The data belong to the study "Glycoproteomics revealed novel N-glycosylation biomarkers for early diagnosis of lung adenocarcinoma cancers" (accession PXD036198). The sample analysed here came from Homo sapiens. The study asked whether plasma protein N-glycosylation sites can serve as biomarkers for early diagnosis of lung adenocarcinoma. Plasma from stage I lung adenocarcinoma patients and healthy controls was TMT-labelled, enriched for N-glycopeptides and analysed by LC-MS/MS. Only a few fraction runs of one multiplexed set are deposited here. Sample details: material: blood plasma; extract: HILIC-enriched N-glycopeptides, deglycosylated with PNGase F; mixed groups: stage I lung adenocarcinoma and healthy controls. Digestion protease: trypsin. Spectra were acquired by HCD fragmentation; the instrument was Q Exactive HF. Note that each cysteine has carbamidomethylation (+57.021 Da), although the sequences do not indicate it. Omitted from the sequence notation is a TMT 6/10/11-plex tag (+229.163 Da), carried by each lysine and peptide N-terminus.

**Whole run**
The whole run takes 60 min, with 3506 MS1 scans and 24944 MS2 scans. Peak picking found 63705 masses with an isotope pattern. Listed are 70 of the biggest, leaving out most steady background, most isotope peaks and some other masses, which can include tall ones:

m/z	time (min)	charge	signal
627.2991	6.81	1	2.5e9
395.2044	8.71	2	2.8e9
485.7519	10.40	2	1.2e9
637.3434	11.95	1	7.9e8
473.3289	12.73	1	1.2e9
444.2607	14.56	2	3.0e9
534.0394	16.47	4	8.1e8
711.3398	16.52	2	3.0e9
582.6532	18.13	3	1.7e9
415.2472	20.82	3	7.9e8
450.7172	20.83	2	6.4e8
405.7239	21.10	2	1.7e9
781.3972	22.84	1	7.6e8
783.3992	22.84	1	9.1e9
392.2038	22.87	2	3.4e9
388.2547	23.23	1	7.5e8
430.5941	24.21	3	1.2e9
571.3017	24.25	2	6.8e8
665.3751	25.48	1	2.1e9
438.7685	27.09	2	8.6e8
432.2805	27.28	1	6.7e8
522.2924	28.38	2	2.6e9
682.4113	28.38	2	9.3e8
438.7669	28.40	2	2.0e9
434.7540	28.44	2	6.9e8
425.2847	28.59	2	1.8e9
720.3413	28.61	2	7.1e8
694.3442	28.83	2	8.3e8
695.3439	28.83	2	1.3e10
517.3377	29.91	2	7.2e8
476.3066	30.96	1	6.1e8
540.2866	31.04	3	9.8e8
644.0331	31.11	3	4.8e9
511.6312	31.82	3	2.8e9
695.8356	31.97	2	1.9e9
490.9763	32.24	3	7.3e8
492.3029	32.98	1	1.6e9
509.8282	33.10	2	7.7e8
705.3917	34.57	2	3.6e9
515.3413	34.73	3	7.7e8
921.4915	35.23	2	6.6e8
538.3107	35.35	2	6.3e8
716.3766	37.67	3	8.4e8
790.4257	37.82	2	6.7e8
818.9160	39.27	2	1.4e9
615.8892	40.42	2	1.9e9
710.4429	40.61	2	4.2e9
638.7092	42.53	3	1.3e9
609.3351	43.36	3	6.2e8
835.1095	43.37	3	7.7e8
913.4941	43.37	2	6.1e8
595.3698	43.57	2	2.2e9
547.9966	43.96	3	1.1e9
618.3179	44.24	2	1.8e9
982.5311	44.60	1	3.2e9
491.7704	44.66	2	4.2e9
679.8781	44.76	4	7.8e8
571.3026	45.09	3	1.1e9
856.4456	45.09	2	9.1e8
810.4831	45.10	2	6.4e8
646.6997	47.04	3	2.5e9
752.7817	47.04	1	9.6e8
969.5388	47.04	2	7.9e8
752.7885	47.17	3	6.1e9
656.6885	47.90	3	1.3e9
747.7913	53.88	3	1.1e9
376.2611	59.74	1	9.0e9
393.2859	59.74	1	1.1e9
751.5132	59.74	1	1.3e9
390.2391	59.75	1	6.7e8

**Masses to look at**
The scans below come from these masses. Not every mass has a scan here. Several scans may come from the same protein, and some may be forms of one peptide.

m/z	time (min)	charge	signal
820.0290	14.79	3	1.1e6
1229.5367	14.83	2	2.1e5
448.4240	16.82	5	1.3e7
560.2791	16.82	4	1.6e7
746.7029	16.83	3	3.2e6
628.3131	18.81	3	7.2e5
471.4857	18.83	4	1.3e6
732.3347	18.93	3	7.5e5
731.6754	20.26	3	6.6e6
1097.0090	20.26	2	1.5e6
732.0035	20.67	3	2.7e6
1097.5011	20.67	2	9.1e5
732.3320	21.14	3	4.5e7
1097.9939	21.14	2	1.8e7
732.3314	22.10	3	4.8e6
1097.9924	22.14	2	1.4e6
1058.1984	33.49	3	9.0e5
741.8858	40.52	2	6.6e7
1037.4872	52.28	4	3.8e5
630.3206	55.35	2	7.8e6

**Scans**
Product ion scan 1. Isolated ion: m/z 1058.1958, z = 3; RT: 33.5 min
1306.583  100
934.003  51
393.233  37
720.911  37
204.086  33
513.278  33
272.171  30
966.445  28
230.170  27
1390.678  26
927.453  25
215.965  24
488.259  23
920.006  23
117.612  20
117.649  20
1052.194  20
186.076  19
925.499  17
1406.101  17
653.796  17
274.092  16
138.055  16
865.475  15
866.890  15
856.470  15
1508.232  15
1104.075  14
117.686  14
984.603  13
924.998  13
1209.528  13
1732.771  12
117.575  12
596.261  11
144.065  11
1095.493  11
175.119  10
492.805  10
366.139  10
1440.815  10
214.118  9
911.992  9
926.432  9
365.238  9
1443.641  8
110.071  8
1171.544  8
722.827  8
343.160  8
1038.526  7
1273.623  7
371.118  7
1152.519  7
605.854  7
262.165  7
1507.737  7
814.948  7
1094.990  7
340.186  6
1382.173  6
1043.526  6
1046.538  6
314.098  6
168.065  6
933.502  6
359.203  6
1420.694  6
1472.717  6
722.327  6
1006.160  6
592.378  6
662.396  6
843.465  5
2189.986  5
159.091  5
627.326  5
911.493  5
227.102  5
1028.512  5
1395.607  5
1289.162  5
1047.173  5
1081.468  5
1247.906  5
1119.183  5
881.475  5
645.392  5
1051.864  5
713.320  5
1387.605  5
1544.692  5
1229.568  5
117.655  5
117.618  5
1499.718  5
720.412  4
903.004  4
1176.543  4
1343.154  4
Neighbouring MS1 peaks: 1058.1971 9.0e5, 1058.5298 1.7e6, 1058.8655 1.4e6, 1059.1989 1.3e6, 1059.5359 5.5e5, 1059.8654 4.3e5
Labelled peaks: 1306.583 [y11] | 393.233 [b1] | 966.445 [y7] | 230.170 [cleaved tag] | 653.796 [y11^2+] | 866.890 [y15^2+] | 984.603 [b4] | 1209.528 [y10] | 1732.771 [y15] | 596.261 [y4] | 175.119 [y1] | 492.805 [b4^2+] | 365.238 [a1] | 1443.641 [y12] | 110.071 [imm H] | 722.827 [y12^2+ iso1] | 1152.519 [y9] | 605.854 [b6^2+] | 340.186 [int(PEI)] | 722.327 [y12^2+] | 592.378 [int(PHK)] | 662.396 [b7^2+] | 1081.468 [y8] | 713.320 [y12-H2O^2+] | 1544.692 [y13]
Candidates:
#1 YPHKPEIN[Deamidated]STTHPGADLQENFCR with an M+2 precursor	0.85
#2 something else	0.15
Protein: Prothrombin (F2, P00734)

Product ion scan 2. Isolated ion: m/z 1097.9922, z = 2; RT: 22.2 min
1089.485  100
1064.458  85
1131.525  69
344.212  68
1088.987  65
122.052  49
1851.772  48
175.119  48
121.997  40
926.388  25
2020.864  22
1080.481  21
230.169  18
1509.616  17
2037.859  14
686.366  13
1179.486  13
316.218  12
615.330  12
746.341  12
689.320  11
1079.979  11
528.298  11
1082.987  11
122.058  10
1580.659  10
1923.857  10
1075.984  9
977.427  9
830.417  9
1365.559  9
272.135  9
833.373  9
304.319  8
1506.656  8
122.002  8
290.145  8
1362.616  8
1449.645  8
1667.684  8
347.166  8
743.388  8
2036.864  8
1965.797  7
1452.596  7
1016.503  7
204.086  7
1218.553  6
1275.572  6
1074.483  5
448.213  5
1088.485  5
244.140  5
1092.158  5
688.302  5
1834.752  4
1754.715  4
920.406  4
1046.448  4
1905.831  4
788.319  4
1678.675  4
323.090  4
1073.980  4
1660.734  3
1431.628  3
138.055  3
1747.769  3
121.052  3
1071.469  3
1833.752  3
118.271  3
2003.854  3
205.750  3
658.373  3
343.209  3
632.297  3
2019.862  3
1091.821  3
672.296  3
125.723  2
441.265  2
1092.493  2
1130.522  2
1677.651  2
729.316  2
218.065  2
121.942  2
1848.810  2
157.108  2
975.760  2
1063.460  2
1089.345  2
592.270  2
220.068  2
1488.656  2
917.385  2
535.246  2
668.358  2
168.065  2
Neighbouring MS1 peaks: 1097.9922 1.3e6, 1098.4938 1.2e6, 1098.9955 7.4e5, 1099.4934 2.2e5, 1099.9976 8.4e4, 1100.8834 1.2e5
Labelled peaks: 1089.485 [precursor-NH3^2+] | 1064.458 [y12] | 1131.525 [b9] | 344.212 [b1] | 1088.987 [precursor-H2O^2+] | 1851.772 [y20] | 175.119 [y1] | 926.388 [y20^2+] | 2020.864 [b20] | 230.169 [cleaved tag] | 1509.616 [y16] | 686.366 [b5] | 1179.486 [y13] | 316.218 [a1] | 615.330 [b4] | 746.341 [y8] | 689.320 [y7] | 528.298 [b3] | 1580.659 [y17] | 977.427 [y11] | 830.417 [b7] | 1365.559 [y14] | 272.135 [y2-H2O] | 833.373 [y9] | 1506.656 [b14] | 290.145 [y2] | 1362.616 [b12] | 1449.645 [b13] | 1667.684 [y18] | 347.166 [y3] | 743.388 [b6] | 1452.596 [y15] | 1016.503 [b8] | 1218.553 [b10] | 1275.572 [b11] | 448.213 [y4] | 1834.752 [y20-NH3] | 1754.715 [y19] | 920.406 [y10] | 1046.448 [y12-H2O] | 1905.831 [b19] | 1660.734 [b16] | 1431.628 [b13-H2O] | 1747.769 [b17] | 1833.752 [y20-H2O] | 2003.854 [b20-NH3] | 658.373 [a5] | 672.296 [y7-NH3] | 441.265 [b2] | 729.316 [y8-NH3] | 1848.810 [b18] | 157.108 [y1-H2O] | 592.270 [y6] | 1488.656 [b14-H2O] | 917.385 [y20-H2O^2+] | 535.246 [y5] | 668.358 [b5-H2O]
Candidates:
#1 NPSSAGSWN[Deamidated]SGSSGPGSTGN[Deamidated]R	0.99
Protein: Fibrinogen alpha chain (FGA, P02671)

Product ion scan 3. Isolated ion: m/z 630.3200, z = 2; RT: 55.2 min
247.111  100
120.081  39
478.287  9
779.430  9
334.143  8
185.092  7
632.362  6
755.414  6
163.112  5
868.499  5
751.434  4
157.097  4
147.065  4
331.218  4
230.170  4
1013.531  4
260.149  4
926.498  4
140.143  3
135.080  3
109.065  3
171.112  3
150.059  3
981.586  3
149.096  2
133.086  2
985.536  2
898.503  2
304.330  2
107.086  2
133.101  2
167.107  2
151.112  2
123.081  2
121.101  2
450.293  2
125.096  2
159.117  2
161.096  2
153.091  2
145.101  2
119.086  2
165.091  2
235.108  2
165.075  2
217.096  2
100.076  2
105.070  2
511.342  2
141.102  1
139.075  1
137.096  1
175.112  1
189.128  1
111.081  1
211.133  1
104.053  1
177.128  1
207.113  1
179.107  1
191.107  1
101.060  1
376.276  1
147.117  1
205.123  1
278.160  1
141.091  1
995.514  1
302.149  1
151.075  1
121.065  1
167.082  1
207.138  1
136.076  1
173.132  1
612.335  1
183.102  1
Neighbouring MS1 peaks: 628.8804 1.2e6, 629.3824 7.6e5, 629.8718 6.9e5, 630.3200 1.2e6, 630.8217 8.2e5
Labelled peaks: 247.111 [y2] | 120.081 [imm F] | 478.287 [b2] | 779.430 [b5] | 334.143 [y3] | 185.092 [int(SP)] | 632.362 [b4] | 751.434 [a5] | 157.097 [int(SP-CO)] | 331.218 [b1] | 230.170 [cleaved tag] | 1013.531 [b7] | 926.498 [b6] | 150.059 [y1] | 985.536 [a7] | 898.503 [a6] | 450.293 [a2] | 235.108 [int(FS)] | 217.096 [int(FS-H2O)] | 104.053 [imm M] | 207.113 [int(FS-CO)] | 995.514 [b7-H2O] | 302.149 [int(FPG)] | 167.082 [int(SP-H2O)]
Candidates:
#1 TFPGFFSPM	0.99
Protein: Fibrinogen alpha chain (FGA, P02671)

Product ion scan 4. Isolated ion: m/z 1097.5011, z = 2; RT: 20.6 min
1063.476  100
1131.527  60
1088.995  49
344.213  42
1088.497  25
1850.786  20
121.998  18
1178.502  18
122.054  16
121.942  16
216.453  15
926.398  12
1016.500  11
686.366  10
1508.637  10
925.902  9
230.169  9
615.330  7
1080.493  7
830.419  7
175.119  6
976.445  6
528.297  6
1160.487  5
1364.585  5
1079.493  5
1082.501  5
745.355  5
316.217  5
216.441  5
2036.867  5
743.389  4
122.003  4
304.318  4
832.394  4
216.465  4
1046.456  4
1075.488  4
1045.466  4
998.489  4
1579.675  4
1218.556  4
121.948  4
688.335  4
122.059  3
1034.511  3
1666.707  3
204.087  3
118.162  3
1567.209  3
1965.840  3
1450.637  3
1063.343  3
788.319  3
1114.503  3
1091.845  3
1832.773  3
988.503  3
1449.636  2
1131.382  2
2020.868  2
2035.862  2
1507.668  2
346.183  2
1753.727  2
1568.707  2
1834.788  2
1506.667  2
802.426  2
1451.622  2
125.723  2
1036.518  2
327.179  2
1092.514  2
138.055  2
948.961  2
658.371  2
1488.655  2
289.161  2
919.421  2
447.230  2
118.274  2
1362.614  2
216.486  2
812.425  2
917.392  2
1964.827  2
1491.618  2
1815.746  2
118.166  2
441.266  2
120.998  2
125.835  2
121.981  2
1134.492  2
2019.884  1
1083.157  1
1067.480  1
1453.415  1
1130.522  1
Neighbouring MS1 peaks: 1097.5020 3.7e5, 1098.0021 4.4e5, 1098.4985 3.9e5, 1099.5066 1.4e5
Compared with scan 2, the neutral mass is about 0.98 Da lighter. Shared peaks include that scan's b7, b8, b9, b10, b12, b13, b14 and y1. Shifted by that mass: that scan's b20 to 2019.884, y2 to 289.161, y3 to 346.183, y4 to 447.230, y7 to 688.335.
Labelled peaks: 1063.476 [y12] | 1131.527 [b9] | 1088.995 [precursor-NH3^2+] | 344.213 [b1] | 1088.497 [precursor-H2O^2+] | 1850.786 [y20] | 1178.502 [y13] | 926.398 [y20^2+ iso1] | 1016.500 [b8] | 686.366 [b5] | 1508.637 [y16] | 925.902 [y20^2+] | 230.169 [cleaved tag] | 615.330 [b4] | 830.419 [b7] | 175.119 [y1] | 976.445 [y11] | 528.297 [b3] | 1160.487 [y13-H2O] | 1364.585 [y14] | 745.355 [y8] | 316.217 [a1] | 743.389 [b6] | 832.394 [y9] | 1046.456 [y12-NH3] | 1045.466 [y12-H2O] | 998.489 [b8-H2O] | 1579.675 [y17] | 1218.556 [b10] | 688.335 [y7] | 1666.707 [y18] | 1450.637 [b13 iso1] | 1114.503 [b9-NH3] | 1832.773 [y20-H2O] | 988.503 [a8] | 1449.636 [b13] | 1507.668 [b14 iso1] | 346.183 [y3] | 1753.727 [y19] | 1506.667 [b14] | 802.426 [a7] | 1451.622 [y15] | 658.371 [a5] | 1488.655 [b14-H2O] | 289.161 [y2] | 919.421 [y10] | 447.230 [y4] | 1362.614 [b12] | 917.392 [y20-NH3^2+] | 1491.618 [y16-NH3] | 441.266 [b2] | 2019.884 [b20]
Candidates:
#1 NPSSAGSWN[Deamidated]SGSSGPGSTGNR	0.99
Protein: Fibrinogen alpha chain (FGA, P02671)

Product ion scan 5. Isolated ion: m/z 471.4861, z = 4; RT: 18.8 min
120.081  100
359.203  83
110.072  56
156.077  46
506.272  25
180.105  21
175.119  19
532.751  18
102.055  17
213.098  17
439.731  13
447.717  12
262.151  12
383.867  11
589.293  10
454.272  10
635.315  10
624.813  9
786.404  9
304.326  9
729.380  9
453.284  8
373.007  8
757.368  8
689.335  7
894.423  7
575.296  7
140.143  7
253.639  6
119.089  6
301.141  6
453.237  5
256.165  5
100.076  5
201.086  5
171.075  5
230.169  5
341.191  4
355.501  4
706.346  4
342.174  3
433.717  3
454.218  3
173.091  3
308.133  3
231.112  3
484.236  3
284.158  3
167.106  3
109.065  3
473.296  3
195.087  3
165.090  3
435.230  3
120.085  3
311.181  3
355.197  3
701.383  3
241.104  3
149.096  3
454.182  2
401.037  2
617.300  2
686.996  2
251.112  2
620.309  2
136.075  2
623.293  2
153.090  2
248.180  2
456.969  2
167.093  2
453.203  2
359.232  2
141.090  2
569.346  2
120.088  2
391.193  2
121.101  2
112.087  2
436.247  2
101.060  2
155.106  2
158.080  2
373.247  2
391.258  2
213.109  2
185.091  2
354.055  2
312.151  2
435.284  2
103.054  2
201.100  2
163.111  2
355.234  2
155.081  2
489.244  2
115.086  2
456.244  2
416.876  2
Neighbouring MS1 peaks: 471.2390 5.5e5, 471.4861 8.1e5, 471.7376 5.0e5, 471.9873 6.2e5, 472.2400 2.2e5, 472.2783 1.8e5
Labelled peaks: 120.081 [imm F] | 359.203 [y3] | 110.072 [imm H] | 506.272 [y4] | 180.105 [y3^2+] | 175.119 [y1] | 532.751 [b8^2+] | 102.055 [imm E] | 447.717 [b6^2+] | 262.151 [y2] | 589.293 [b9^2+] | 635.315 [y5] | 624.813 [b10^2+] | 757.368 [b5] | 689.335 [b11^2+] | 894.423 [b6] | 253.639 [y4^2+] | 201.086 [int(AE)] | 171.075 [int(P[Oxidation]G)] | 230.169 [cleaved tag] | 341.191 [y3-H2O] | 355.501 [b8^3+] | 706.346 [y6] | 342.174 [y3-NH3] | 173.091 [int(AE-CO)] | 308.133 [int(HP[Oxidation]G)] | 284.158 [int(P[Oxidation]GI)] | 355.197 [int(P[Oxidation]GIA)] | 617.300 [y5-H2O] | 251.112 [int(HP[Oxidation])] | 620.309 [b4] | 112.087 [imm R-NH3] | 185.091 [int(PS)] | 489.244 [y4-NH3] | 416.876 [b10^3+]
Candidates:
#1 ESSSHHP[Oxidation]GIAEFPSR	0.75
#2 something else	0.25
Protein: Fibrinogen alpha chain (FGA, P02671), if the peptide is right

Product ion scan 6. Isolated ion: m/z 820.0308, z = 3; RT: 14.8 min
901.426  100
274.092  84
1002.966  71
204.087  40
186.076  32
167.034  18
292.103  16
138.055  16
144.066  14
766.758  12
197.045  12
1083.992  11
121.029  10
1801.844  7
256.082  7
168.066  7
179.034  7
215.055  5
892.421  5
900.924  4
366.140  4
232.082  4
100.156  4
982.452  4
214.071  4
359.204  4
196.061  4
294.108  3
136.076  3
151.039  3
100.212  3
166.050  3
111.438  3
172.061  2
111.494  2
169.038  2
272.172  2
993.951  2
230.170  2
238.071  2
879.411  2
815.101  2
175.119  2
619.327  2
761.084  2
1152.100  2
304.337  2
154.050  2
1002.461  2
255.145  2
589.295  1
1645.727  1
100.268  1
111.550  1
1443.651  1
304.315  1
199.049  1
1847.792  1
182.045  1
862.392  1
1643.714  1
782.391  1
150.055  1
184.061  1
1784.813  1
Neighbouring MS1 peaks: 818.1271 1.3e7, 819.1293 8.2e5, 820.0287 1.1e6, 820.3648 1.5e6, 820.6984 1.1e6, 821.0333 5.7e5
Labelled peaks: 901.426 [Y0^2+] | 274.092 [NeuAc-H2O oxonium] | 1002.966 [Y1^2+] | 204.087 [HexNAc oxonium] | 186.076 [HexNAc-H2O oxonium] | 292.103 [NeuAc oxonium] | 138.055 [HexNAc fragment oxonium] | 144.066 [HexNAc fragment oxonium] | 1801.844 [Y0] | 168.066 [HexNAc-2H2O oxonium] | 366.140 [HexHexNAc oxonium] | 359.204 [y3] | 136.076 [imm Y] | 272.172 [y2] | 230.170 [cleaved tag] | 175.119 [y1] | 619.327 [b5] | 255.145 [y2-NH3] | 589.295 [y5] | 1443.651 [b13] | 862.392 [y8] | 782.391 [b6]
Candidates:
#1 GGSTSYGTGSETESPR and O-linked sugar of composition HexNAc1Hex1NeuAc1 (+656.228 Da), position not fixed by the fragments	0.90
Protein: Fibrinogen alpha chain (FGA, P02671)

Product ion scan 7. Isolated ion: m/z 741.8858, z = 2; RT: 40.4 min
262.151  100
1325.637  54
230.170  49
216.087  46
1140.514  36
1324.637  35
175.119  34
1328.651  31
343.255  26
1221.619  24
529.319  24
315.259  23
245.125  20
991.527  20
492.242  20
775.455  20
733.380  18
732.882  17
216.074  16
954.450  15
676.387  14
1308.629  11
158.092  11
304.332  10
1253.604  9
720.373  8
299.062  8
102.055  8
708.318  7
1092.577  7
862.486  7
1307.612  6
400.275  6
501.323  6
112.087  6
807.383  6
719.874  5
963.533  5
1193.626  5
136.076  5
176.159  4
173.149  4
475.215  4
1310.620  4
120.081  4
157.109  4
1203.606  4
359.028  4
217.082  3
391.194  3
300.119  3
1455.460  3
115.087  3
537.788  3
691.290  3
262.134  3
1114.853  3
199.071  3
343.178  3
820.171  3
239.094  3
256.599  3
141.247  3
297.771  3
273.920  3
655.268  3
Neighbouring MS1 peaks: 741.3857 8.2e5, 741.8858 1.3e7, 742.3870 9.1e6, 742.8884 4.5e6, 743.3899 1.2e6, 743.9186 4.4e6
Labelled peaks: 262.151 [y2] | 230.170 [cleaved tag] | 1140.514 [y10] | 175.119 [y1] | 343.255 [b1] | 1221.619 [b9] | 529.319 [b3] | 315.259 [a1] | 245.125 [y2-NH3] | 991.527 [b7] | 492.242 [y4] | 775.455 [b5] | 733.380 [precursor-H2O^2+ iso1] | 732.882 [precursor-H2O^2+] | 954.450 [y8] | 676.387 [b4] | 158.092 [y1-NH3] | 102.055 [imm E] | 708.318 [y6] | 1092.577 [b8] | 862.486 [b6] | 400.275 [b2] | 501.323 [a3] | 112.087 [imm R-NH3] | 807.383 [y7] | 963.533 [a7] | 1193.626 [a9] | 475.215 [y4-NH3] | 120.081 [imm F] | 157.109 [y1-H2O] | 1203.606 [b9-H2O] | 217.082 [int(SE)] | 391.194 [y3] | 691.290 [y6-NH3] | 199.071 [int(SE-H2O)]
Candidates:
#1 LGEFVSETESR	0.99
Protein: Fibrinogen alpha chain (FGA, P02671)

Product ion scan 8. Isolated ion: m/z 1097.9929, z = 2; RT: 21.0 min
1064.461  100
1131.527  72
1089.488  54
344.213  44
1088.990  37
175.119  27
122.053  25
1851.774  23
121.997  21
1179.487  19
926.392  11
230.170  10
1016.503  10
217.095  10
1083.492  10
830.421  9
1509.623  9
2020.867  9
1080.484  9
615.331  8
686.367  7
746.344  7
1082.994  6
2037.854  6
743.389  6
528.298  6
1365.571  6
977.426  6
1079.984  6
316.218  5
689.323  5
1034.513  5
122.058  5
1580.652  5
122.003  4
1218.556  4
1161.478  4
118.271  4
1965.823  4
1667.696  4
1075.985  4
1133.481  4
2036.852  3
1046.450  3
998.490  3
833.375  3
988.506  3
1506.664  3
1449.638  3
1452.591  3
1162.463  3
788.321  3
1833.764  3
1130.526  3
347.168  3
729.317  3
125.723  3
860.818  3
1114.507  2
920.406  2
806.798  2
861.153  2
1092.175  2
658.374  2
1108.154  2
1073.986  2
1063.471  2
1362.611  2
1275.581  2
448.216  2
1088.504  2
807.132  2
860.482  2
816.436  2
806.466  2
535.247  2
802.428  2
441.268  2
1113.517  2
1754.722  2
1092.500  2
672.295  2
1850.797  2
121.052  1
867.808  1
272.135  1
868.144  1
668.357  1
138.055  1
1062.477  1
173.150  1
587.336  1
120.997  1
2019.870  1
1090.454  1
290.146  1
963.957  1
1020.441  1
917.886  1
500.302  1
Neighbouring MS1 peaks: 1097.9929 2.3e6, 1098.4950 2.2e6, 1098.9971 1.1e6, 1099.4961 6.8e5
The same precursor as scan 2. Shared peaks include scan 2's y14, y15, y16, y17, y18, y19, y20 and y20^2+.
Labelled peaks: 1064.461 [y12] | 1131.527 [b9] | 1089.488 [precursor-NH3^2+] | 344.213 [b1] | 1088.990 [precursor-H2O^2+] | 175.119 [y1] | 1851.774 [y20] | 1179.487 [y13] | 926.392 [y20^2+] | 230.170 [cleaved tag] | 1016.503 [b8] | 830.421 [b7] | 1509.623 [y16] | 2020.867 [b20] | 615.331 [b4] | 686.367 [b5] | 746.344 [y8] | 743.389 [b6] | 528.298 [b3] | 1365.571 [y14] | 977.426 [y11] | 316.218 [a1] | 689.323 [y7] | 1580.652 [y17] | 1218.556 [b10] | 1161.478 [y13-H2O] | 1667.696 [y18] | 1046.450 [y12-H2O] | 998.490 [b8-H2O] | 833.375 [y9] | 988.506 [a8] | 1506.664 [b14] | 1449.638 [b13] | 1452.591 [y15] | 1162.463 [y13-NH3] | 1833.764 [y20-H2O] | 347.168 [y3] | 729.317 [y8-NH3] | 1114.507 [b9-NH3] | 920.406 [y10] | 658.374 [a5] | 1362.611 [b12] | 1275.581 [b11] | 448.216 [y4] | 535.247 [y5] | 802.428 [a7] | 441.268 [b2] | 1113.517 [b9-H2O] | 1754.722 [y19] | 672.295 [y7-NH3] | 272.135 [y2-H2O] | 668.357 [b5-H2O] | 587.336 [a4] | 290.146 [y2] | 917.886 [y20-NH3^2+] | 500.302 [a3]
Candidates:
#1 NPSSAGSWN[Deamidated]SGSSGPGSTGN[Deamidated]R	0.99
Protein: Fibrinogen alpha chain (FGA, P02671)

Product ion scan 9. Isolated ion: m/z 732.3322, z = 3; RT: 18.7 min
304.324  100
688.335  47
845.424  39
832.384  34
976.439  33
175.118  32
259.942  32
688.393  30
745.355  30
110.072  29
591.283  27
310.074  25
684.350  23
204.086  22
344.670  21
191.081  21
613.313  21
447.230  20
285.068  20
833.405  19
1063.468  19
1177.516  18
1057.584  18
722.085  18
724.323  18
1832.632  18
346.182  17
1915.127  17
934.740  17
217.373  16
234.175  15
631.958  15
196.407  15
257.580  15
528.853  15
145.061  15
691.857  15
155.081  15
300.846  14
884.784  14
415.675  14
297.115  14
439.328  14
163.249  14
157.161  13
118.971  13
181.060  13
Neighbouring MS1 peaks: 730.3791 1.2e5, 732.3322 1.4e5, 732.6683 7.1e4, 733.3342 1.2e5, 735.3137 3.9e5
Labelled peaks: 688.335 [y7] | 832.384 [y9] | 976.439 [y11] | 175.118 [y1] | 745.355 [y8] | 591.283 [y6] | 344.670 [y7^2+] | 447.230 [y4] | 1063.468 [y12] | 1177.516 [y13] | 346.182 [y3]
Candidates:
#1 N[Deamidated]PSSAGSWNSGSSGPGSTGNR with an M+1 precursor	0.45
#2 N[Deamidated]PSSAGSWN[Deamidated]SGSSGPGSTGNR	0.35
#3 NPSSAGSWN[Deamidated]SGSSGPGSTGNR with an M+1 precursor	0.05
#4 something else	0.15
Protein: Fibrinogen alpha chain (FGA, P02671)

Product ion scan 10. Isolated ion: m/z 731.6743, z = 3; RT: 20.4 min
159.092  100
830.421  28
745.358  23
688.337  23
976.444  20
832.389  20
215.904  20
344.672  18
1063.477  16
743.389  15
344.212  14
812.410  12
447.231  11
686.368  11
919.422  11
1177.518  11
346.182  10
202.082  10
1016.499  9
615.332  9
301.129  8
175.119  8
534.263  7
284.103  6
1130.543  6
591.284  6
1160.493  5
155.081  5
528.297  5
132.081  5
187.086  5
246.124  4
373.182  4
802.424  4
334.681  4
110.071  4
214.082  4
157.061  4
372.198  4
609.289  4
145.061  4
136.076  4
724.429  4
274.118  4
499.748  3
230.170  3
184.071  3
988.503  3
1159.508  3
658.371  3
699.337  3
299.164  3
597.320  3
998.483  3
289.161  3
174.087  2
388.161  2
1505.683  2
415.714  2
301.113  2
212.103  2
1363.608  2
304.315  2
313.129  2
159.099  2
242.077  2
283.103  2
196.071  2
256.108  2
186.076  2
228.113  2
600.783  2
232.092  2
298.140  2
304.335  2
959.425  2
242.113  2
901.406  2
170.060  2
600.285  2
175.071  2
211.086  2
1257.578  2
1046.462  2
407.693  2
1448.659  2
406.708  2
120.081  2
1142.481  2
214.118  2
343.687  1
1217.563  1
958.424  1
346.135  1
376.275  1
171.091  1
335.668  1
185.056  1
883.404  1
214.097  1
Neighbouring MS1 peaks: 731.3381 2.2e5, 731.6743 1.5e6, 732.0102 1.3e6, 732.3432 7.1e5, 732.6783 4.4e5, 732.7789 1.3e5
Against scan 4, the neutral mass is about 0.99 Da lighter. Shared peaks include scan 4's y3, y4, y7, y8, y9, y10, y11 and y12. Moved by the same mass: scan 4's b9 to 1130.543, b10 to 1217.563, b13 to 1448.659, b14 to 1505.683, y13 to 1177.518.
Labelled peaks: 159.092 [imm W] | 830.421 [b7] | 745.358 [y8] | 688.337 [y7] | 976.444 [y11] | 832.389 [y9] | 344.672 [y7^2+] | 1063.477 [y12] | 743.389 [b6] | 344.212 [b1] | 812.410 [b7-H2O] | 447.231 [y4] | 686.368 [b5] | 919.422 [y10] | 1177.518 [y13] | 346.182 [y3] | 202.082 [int(NS)] | 1016.499 [b8] | 615.332 [b4] | 301.129 [int(WN)] | 175.119 [y1] | 534.263 [y5] | 1130.543 [b9] | 591.284 [y6] | 1160.493 [y13-NH3] | 155.081 [int(GP)] | 528.297 [b3] | 246.124 [int(SW-CO)] | 373.182 [y8^2+] | 802.424 [a7] | 214.082 [int(SGS-H2O)] | 157.061 [int(SS-H2O)] | 145.061 [int(GS)] | 274.118 [int(SW)] | 230.170 [cleaved tag] | 184.071 [int(NS-H2O)] | 988.503 [a8] | 1159.508 [y13-H2O] | 658.371 [a5] | 597.320 [b4-H2O] | 998.483 [b8-H2O] | 289.161 [y2] | 174.087 [int(NS-CO)] | 388.161 [int(SWN)] | 1505.683 [b14] | 212.103 [int(GPG)] | 1363.608 [y14] | 256.108 [int(SW-H2O)] | 232.092 [int(SGS)] | 959.425 [y11-NH3] | 242.113 [int(SGP)] | 901.406 [y10-H2O] | 175.071 [int(SS)] | 1257.578 [b11-NH3] | 407.693 [y9-H2O^2+] | 1448.659 [b13] | 1217.563 [b10] | 958.424 [y11-H2O] | 346.135 [int(NSGS)] | 335.668 [y7-H2O^2+]
Candidates:
#1 NPSSAGSWNSGSSGPGSTGNR	0.99
Protein: Fibrinogen alpha chain (FGA, P02671)

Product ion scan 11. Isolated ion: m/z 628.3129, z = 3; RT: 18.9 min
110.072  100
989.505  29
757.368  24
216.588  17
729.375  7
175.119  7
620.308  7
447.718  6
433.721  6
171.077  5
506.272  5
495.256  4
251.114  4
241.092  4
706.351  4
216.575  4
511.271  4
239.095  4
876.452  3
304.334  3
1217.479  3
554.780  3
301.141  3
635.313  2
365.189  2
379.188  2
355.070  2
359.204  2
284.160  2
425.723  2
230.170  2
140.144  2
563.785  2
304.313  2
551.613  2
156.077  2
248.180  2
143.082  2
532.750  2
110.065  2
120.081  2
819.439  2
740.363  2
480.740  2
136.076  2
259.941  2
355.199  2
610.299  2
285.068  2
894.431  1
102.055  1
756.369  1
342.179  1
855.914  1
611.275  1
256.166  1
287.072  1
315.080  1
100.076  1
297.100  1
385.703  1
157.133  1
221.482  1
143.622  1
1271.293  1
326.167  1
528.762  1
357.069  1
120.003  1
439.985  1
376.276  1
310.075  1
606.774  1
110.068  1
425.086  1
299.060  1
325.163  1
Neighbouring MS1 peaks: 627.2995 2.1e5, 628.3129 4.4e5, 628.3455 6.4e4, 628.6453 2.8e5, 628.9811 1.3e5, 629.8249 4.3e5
Labelled peaks: 110.072 [imm H] | 989.505 [y9] | 757.368 [b5] | 729.375 [a5] | 175.119 [y1] | 620.308 [b4] | 447.718 [b6^2+] | 171.077 [int(P[Oxidation]G)] | 506.272 [y4] | 495.256 [y9^2+] | 251.114 [int(HP[Oxidation])] | 706.351 [y6] | 876.452 [y8] | 554.780 [y10-H2O^2+] | 635.313 [y5] | 379.188 [b5^2+] | 359.204 [y3] | 284.160 [int(P[Oxidation]GI)] | 230.170 [cleaved tag] | 563.785 [y10^2+] | 143.082 [int(P[Oxidation]G-CO)] | 532.750 [b8^2+] | 120.081 [imm F] | 819.439 [y7] | 355.199 [int(P[Oxidation]GIA)] | 894.431 [b6] | 102.055 [imm E] | 342.179 [y3-NH3]
Candidates:
#1 ESSSHHP[Oxidation]GIAEFPSR	0.90
Protein: Fibrinogen alpha chain (FGA, P02671)

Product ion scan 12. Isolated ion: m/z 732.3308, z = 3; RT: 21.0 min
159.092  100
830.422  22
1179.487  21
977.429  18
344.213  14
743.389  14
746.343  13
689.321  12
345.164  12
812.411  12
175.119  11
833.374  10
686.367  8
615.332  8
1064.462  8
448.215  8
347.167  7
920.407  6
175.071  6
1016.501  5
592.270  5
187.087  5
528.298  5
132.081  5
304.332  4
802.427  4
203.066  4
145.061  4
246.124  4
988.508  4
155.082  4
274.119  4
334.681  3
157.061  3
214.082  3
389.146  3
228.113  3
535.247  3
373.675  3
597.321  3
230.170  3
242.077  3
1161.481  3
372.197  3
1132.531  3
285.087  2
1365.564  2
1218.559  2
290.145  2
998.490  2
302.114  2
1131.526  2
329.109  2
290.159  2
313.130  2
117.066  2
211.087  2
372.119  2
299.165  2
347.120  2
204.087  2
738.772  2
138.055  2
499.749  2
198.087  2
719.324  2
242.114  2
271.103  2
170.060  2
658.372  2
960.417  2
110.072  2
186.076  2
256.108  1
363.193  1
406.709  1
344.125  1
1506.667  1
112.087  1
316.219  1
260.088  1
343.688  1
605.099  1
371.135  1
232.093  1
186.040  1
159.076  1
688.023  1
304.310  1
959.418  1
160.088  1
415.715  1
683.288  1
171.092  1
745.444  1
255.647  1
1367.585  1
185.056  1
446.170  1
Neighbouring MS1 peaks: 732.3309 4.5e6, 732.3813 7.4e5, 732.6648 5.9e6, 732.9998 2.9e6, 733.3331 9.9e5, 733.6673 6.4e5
The same neutral mass as scan 8, at another charge and at about the same time. Shared peaks include scan 8's y7, y8, y9, y10, y11, y12, y13 and y14.
Labelled peaks: 159.092 [imm W] | 830.422 [b7] | 1179.487 [y13] | 977.429 [y11] | 344.213 [b1] | 743.389 [b6] | 746.343 [y8] | 689.321 [y7] | 345.164 [y7^2+] | 812.411 [b7-H2O] | 175.119 [y1] | 833.374 [y9] | 686.367 [b5] | 615.332 [b4] | 1064.462 [y12] | 448.215 [y4] | 347.167 [y3] | 920.407 [y10] | 175.071 [int(SS)] | 1016.501 [b8] | 592.270 [y6] | 528.298 [b3] | 802.427 [a7] | 203.066 [int(N[Deamidated]S)] | 145.061 [int(GS)] | 246.124 [int(SW-CO)] | 988.508 [a8] | 155.082 [int(GP)] | 274.119 [int(SW)] | 157.061 [int(SS-H2O)] | 214.082 [int(SGS-H2O)] | 389.146 [int(SWN[Deamidated])] | 535.247 [y5] | 373.675 [y8^2+] | 597.321 [b4-H2O] | 230.170 [cleaved tag] | 242.077 [int(N[Deamidated]SG-H2O)] | 1161.481 [y13-H2O] | 1132.531 [b9 iso1] | 1365.564 [y14] | 1218.559 [b10] | 290.145 [y2] | 998.490 [b8-H2O] | 302.114 [int(WN[Deamidated])] | 1131.526 [b9] | 117.066 [int(GS-CO)] | 347.120 [int(N[Deamidated]SGS)] | 242.114 [int(SGP)] | 658.372 [a5] | 256.108 [int(SW-H2O)] | 1506.667 [b14] | 112.087 [imm R-NH3] | 316.219 [a1] | 260.088 [int(N[Deamidated]SG)] | 371.135 [int(SWN[Deamidated]-H2O)] | 232.093 [int(SGS)] | 159.076 [int(SA)] | 959.418 [y11-H2O] | 683.288 [y14^2+] | 185.056 [int(N[Deamidated]S-H2O)] | 446.170 [int(GSWN[Deamidated])]
Candidates:
#1 NPSSAGSWN[Deamidated]SGSSGPGSTGN[Deamidated]R	0.99
Protein: Fibrinogen alpha chain (FGA, P02671)

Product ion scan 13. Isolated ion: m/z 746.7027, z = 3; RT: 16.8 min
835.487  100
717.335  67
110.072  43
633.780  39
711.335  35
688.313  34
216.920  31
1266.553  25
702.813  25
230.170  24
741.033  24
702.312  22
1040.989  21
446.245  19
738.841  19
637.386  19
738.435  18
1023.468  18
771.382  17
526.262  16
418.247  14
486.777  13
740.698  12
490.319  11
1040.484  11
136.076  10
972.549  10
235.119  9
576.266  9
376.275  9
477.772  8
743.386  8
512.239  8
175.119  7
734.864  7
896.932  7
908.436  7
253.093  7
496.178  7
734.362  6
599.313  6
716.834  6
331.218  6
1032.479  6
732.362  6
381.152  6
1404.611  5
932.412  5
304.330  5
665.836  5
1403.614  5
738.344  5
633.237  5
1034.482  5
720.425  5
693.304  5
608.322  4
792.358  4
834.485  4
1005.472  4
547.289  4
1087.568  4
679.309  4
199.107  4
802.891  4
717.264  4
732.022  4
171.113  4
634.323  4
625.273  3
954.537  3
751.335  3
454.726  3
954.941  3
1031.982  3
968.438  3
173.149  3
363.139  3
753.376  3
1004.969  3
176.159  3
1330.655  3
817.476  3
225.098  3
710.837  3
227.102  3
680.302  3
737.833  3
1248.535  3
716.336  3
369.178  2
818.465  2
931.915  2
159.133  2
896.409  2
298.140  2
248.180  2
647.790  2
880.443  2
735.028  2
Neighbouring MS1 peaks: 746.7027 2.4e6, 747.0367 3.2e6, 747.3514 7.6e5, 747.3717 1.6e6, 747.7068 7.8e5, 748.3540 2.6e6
Labelled peaks: 835.487 [y5] | 110.072 [imm H] | 633.780 [b9^2+] | 1266.553 [b9] | 702.813 [b10^2+ iso1] | 230.170 [cleaved tag] | 741.033 [precursor-NH3^3+] | 702.312 [b10^2+] | 446.245 [b2] | 637.386 [y3] | 738.435 [y4] | 1023.468 [b7] | 771.382 [b5] | 418.247 [y5^2+] | 486.777 [y6^2+] | 740.698 [precursor-H2O^3+] | 490.319 [y2] | 972.549 [y6] | 235.119 [int(HP)] | 576.266 [b8^2+] | 376.275 [y1] | 477.772 [y6-H2O^2+] | 743.386 [a5] | 512.239 [b7^2+] | 734.864 [y10^2+ iso1] | 896.932 [y13^2+] | 908.436 [b6] | 253.093 [int(HD)] | 496.178 [int(HDQD)] | 734.362 [y10^2+] | 599.313 [y8-H2O^2+] | 331.218 [b1] | 381.152 [int(HDQ)] | 1404.611 [b10 iso1] | 932.412 [b14^2+ iso1] | 665.836 [y9^2+] | 1403.614 [b10] | 720.425 [y4-H2O] | 693.304 [b10-H2O^2+] | 608.322 [y8^2+] | 792.358 [b12-H2O^2+] | 547.289 [b3] | 1087.568 [y7] | 199.107 [int(PT)] | 802.891 [y11^2+] | 171.113 [int(PT-CO)] | 634.323 [b4] | 625.273 [b9-NH3^2+] | 954.537 [y6-H2O] | 454.726 [b6^2+] | 753.376 [b5-H2O] | 1330.655 [y9] | 817.476 [y5-H2O] | 225.098 [int(SH)] | 1248.535 [b9-H2O] | 818.465 [y5-NH3] | 931.915 [b14^2+] | 880.443 [a6]
Candidates:
#1 TDTSHHDQDHPTFNK	0.99
Protein: Alpha-1-antitrypsin (SERPINA1, P01009)

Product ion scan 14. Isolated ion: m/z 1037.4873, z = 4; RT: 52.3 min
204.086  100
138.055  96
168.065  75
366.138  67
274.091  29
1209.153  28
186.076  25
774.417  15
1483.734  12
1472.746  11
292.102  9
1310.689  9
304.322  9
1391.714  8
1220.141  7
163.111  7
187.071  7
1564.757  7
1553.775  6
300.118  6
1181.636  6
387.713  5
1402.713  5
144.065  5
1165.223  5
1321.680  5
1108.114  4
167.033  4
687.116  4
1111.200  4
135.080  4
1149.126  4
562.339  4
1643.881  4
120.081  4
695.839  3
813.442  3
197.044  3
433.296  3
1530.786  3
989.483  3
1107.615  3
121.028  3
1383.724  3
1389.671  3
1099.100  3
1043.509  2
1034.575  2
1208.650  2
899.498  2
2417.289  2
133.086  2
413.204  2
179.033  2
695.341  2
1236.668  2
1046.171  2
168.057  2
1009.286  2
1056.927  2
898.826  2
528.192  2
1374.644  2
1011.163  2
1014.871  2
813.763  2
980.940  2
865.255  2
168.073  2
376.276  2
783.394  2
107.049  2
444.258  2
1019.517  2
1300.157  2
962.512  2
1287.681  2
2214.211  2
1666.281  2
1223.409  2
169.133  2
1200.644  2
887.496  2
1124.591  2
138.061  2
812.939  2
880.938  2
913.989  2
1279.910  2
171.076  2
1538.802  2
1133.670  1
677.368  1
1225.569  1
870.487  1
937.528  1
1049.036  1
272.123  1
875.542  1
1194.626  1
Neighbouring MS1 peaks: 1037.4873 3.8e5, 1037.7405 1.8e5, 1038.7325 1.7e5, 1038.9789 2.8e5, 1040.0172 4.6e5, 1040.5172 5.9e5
Labelled peaks: 204.086 [HexNAc oxonium] | 138.055 [HexNAc fragment oxonium] | 168.065 [HexNAc-2H2O oxonium] | 366.138 [HexHexNAc oxonium] | 1209.153 [Y1^2+] | 186.076 [HexNAc-H2O oxonium] | 774.417 [y5] | 1472.746 [Y4^2+] | 1310.689 [b10-NH3] | 1391.714 [Y3^2+] | 187.071 [int(EG)] | 1553.775 [Y5^2+] | 1181.636 [y8] | 387.713 [y5^2+] | 144.065 [HexNAc fragment oxonium] | 1108.114 [Y0^2+ iso1] | 562.339 [y3] | 120.081 [imm F] | 433.296 [y2] | 1107.615 [Y0^2+] | 1383.724 [Y2+Fuc^2+] | 1034.575 [y7] | 2417.289 [Y1] | 528.192 [Hex2HexNAc oxonium] | 376.276 [y1] | 444.258 [y6^2+] | 2214.211 [Y0] | 887.496 [y6] | 677.368 [y4] | 870.487 [y6-NH3]
Candidates:
#1 YLGNATAIFFLPDEGK carrying about 1931 Da of N-glycan of unsettled composition, taking the precursor as the M+2 isotope peak	0.90
Protein: Alpha-1-antitrypsin (SERPINA1, P01009)

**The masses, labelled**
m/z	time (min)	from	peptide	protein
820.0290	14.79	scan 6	GGSTSYGTGSETESPR with O-linked sugar of composition HexNAc1Hex1NeuAc1 (+656.228 Da); the site is not settled	FGA
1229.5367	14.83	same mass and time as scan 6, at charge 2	GGSTSYGTGSETESPR and O-linked sugar of composition HexNAc1Hex1NeuAc1 (+656.228 Da), position not fixed by the fragments	FGA
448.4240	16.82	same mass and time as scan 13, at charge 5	TDTSHHDQDHPTFNK	SERPINA1
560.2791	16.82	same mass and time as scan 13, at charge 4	TDTSHHDQDHPTFNK	SERPINA1
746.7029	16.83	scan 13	TDTSHHDQDHPTFNK	SERPINA1
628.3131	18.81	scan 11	ESSSHHP[Oxidation]GIAEFPSR	FGA
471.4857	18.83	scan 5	ESSSHHP[Oxidation]GIAEFPSR (uncertain)	FGA, if the peptide is right
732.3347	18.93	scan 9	N[Deamidated]PSSAGSWNSGSSGPGSTGNR with an M+1 precursor (uncertain)	FGA
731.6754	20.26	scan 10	NPSSAGSWNSGSSGPGSTGNR	FGA
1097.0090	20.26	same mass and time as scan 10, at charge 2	NPSSAGSWNSGSSGPGSTGNR	FGA
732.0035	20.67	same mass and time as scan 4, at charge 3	NPSSAGSWN[Deamidated]SGSSGPGSTGNR	FGA
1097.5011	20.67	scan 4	NPSSAGSWN[Deamidated]SGSSGPGSTGNR	FGA
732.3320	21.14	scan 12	NPSSAGSWN[Deamidated]SGSSGPGSTGN[Deamidated]R	FGA
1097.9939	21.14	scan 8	NPSSAGSWN[Deamidated]SGSSGPGSTGN[Deamidated]R	FGA
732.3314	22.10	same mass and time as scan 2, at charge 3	NPSSAGSWN[Deamidated]SGSSGPGSTGN[Deamidated]R	FGA
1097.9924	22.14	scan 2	NPSSAGSWN[Deamidated]SGSSGPGSTGN[Deamidated]R	FGA
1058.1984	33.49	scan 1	YPHKPEIN[Deamidated]STTHPGADLQENFCR with an M+2 precursor	F2
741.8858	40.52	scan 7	LGEFVSETESR	FGA
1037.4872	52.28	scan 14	YLGNATAIFFLPDEGK carrying about 1931 Da of N-glycan of unsettled composition, taking the precursor as the M+2 isotope peak	SERPINA1
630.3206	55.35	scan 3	TFPGFFSPM	FGA

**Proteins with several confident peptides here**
- Scans 2, 3, 4, 6, 7, 8, 9, 10, 11 and 12: 5 peptides of Fibrinogen alpha chain (FGA, P02671). These scans cover residues 272-308, 528-547 and 559-573 of its 866 residues. Scan 5 may belong here too.
- Scans 13 and 14: 2 peptides of Alpha-1-antitrypsin (SERPINA1, P01009). These scans cover residues 35-49 and 268-283 of its 418 residues.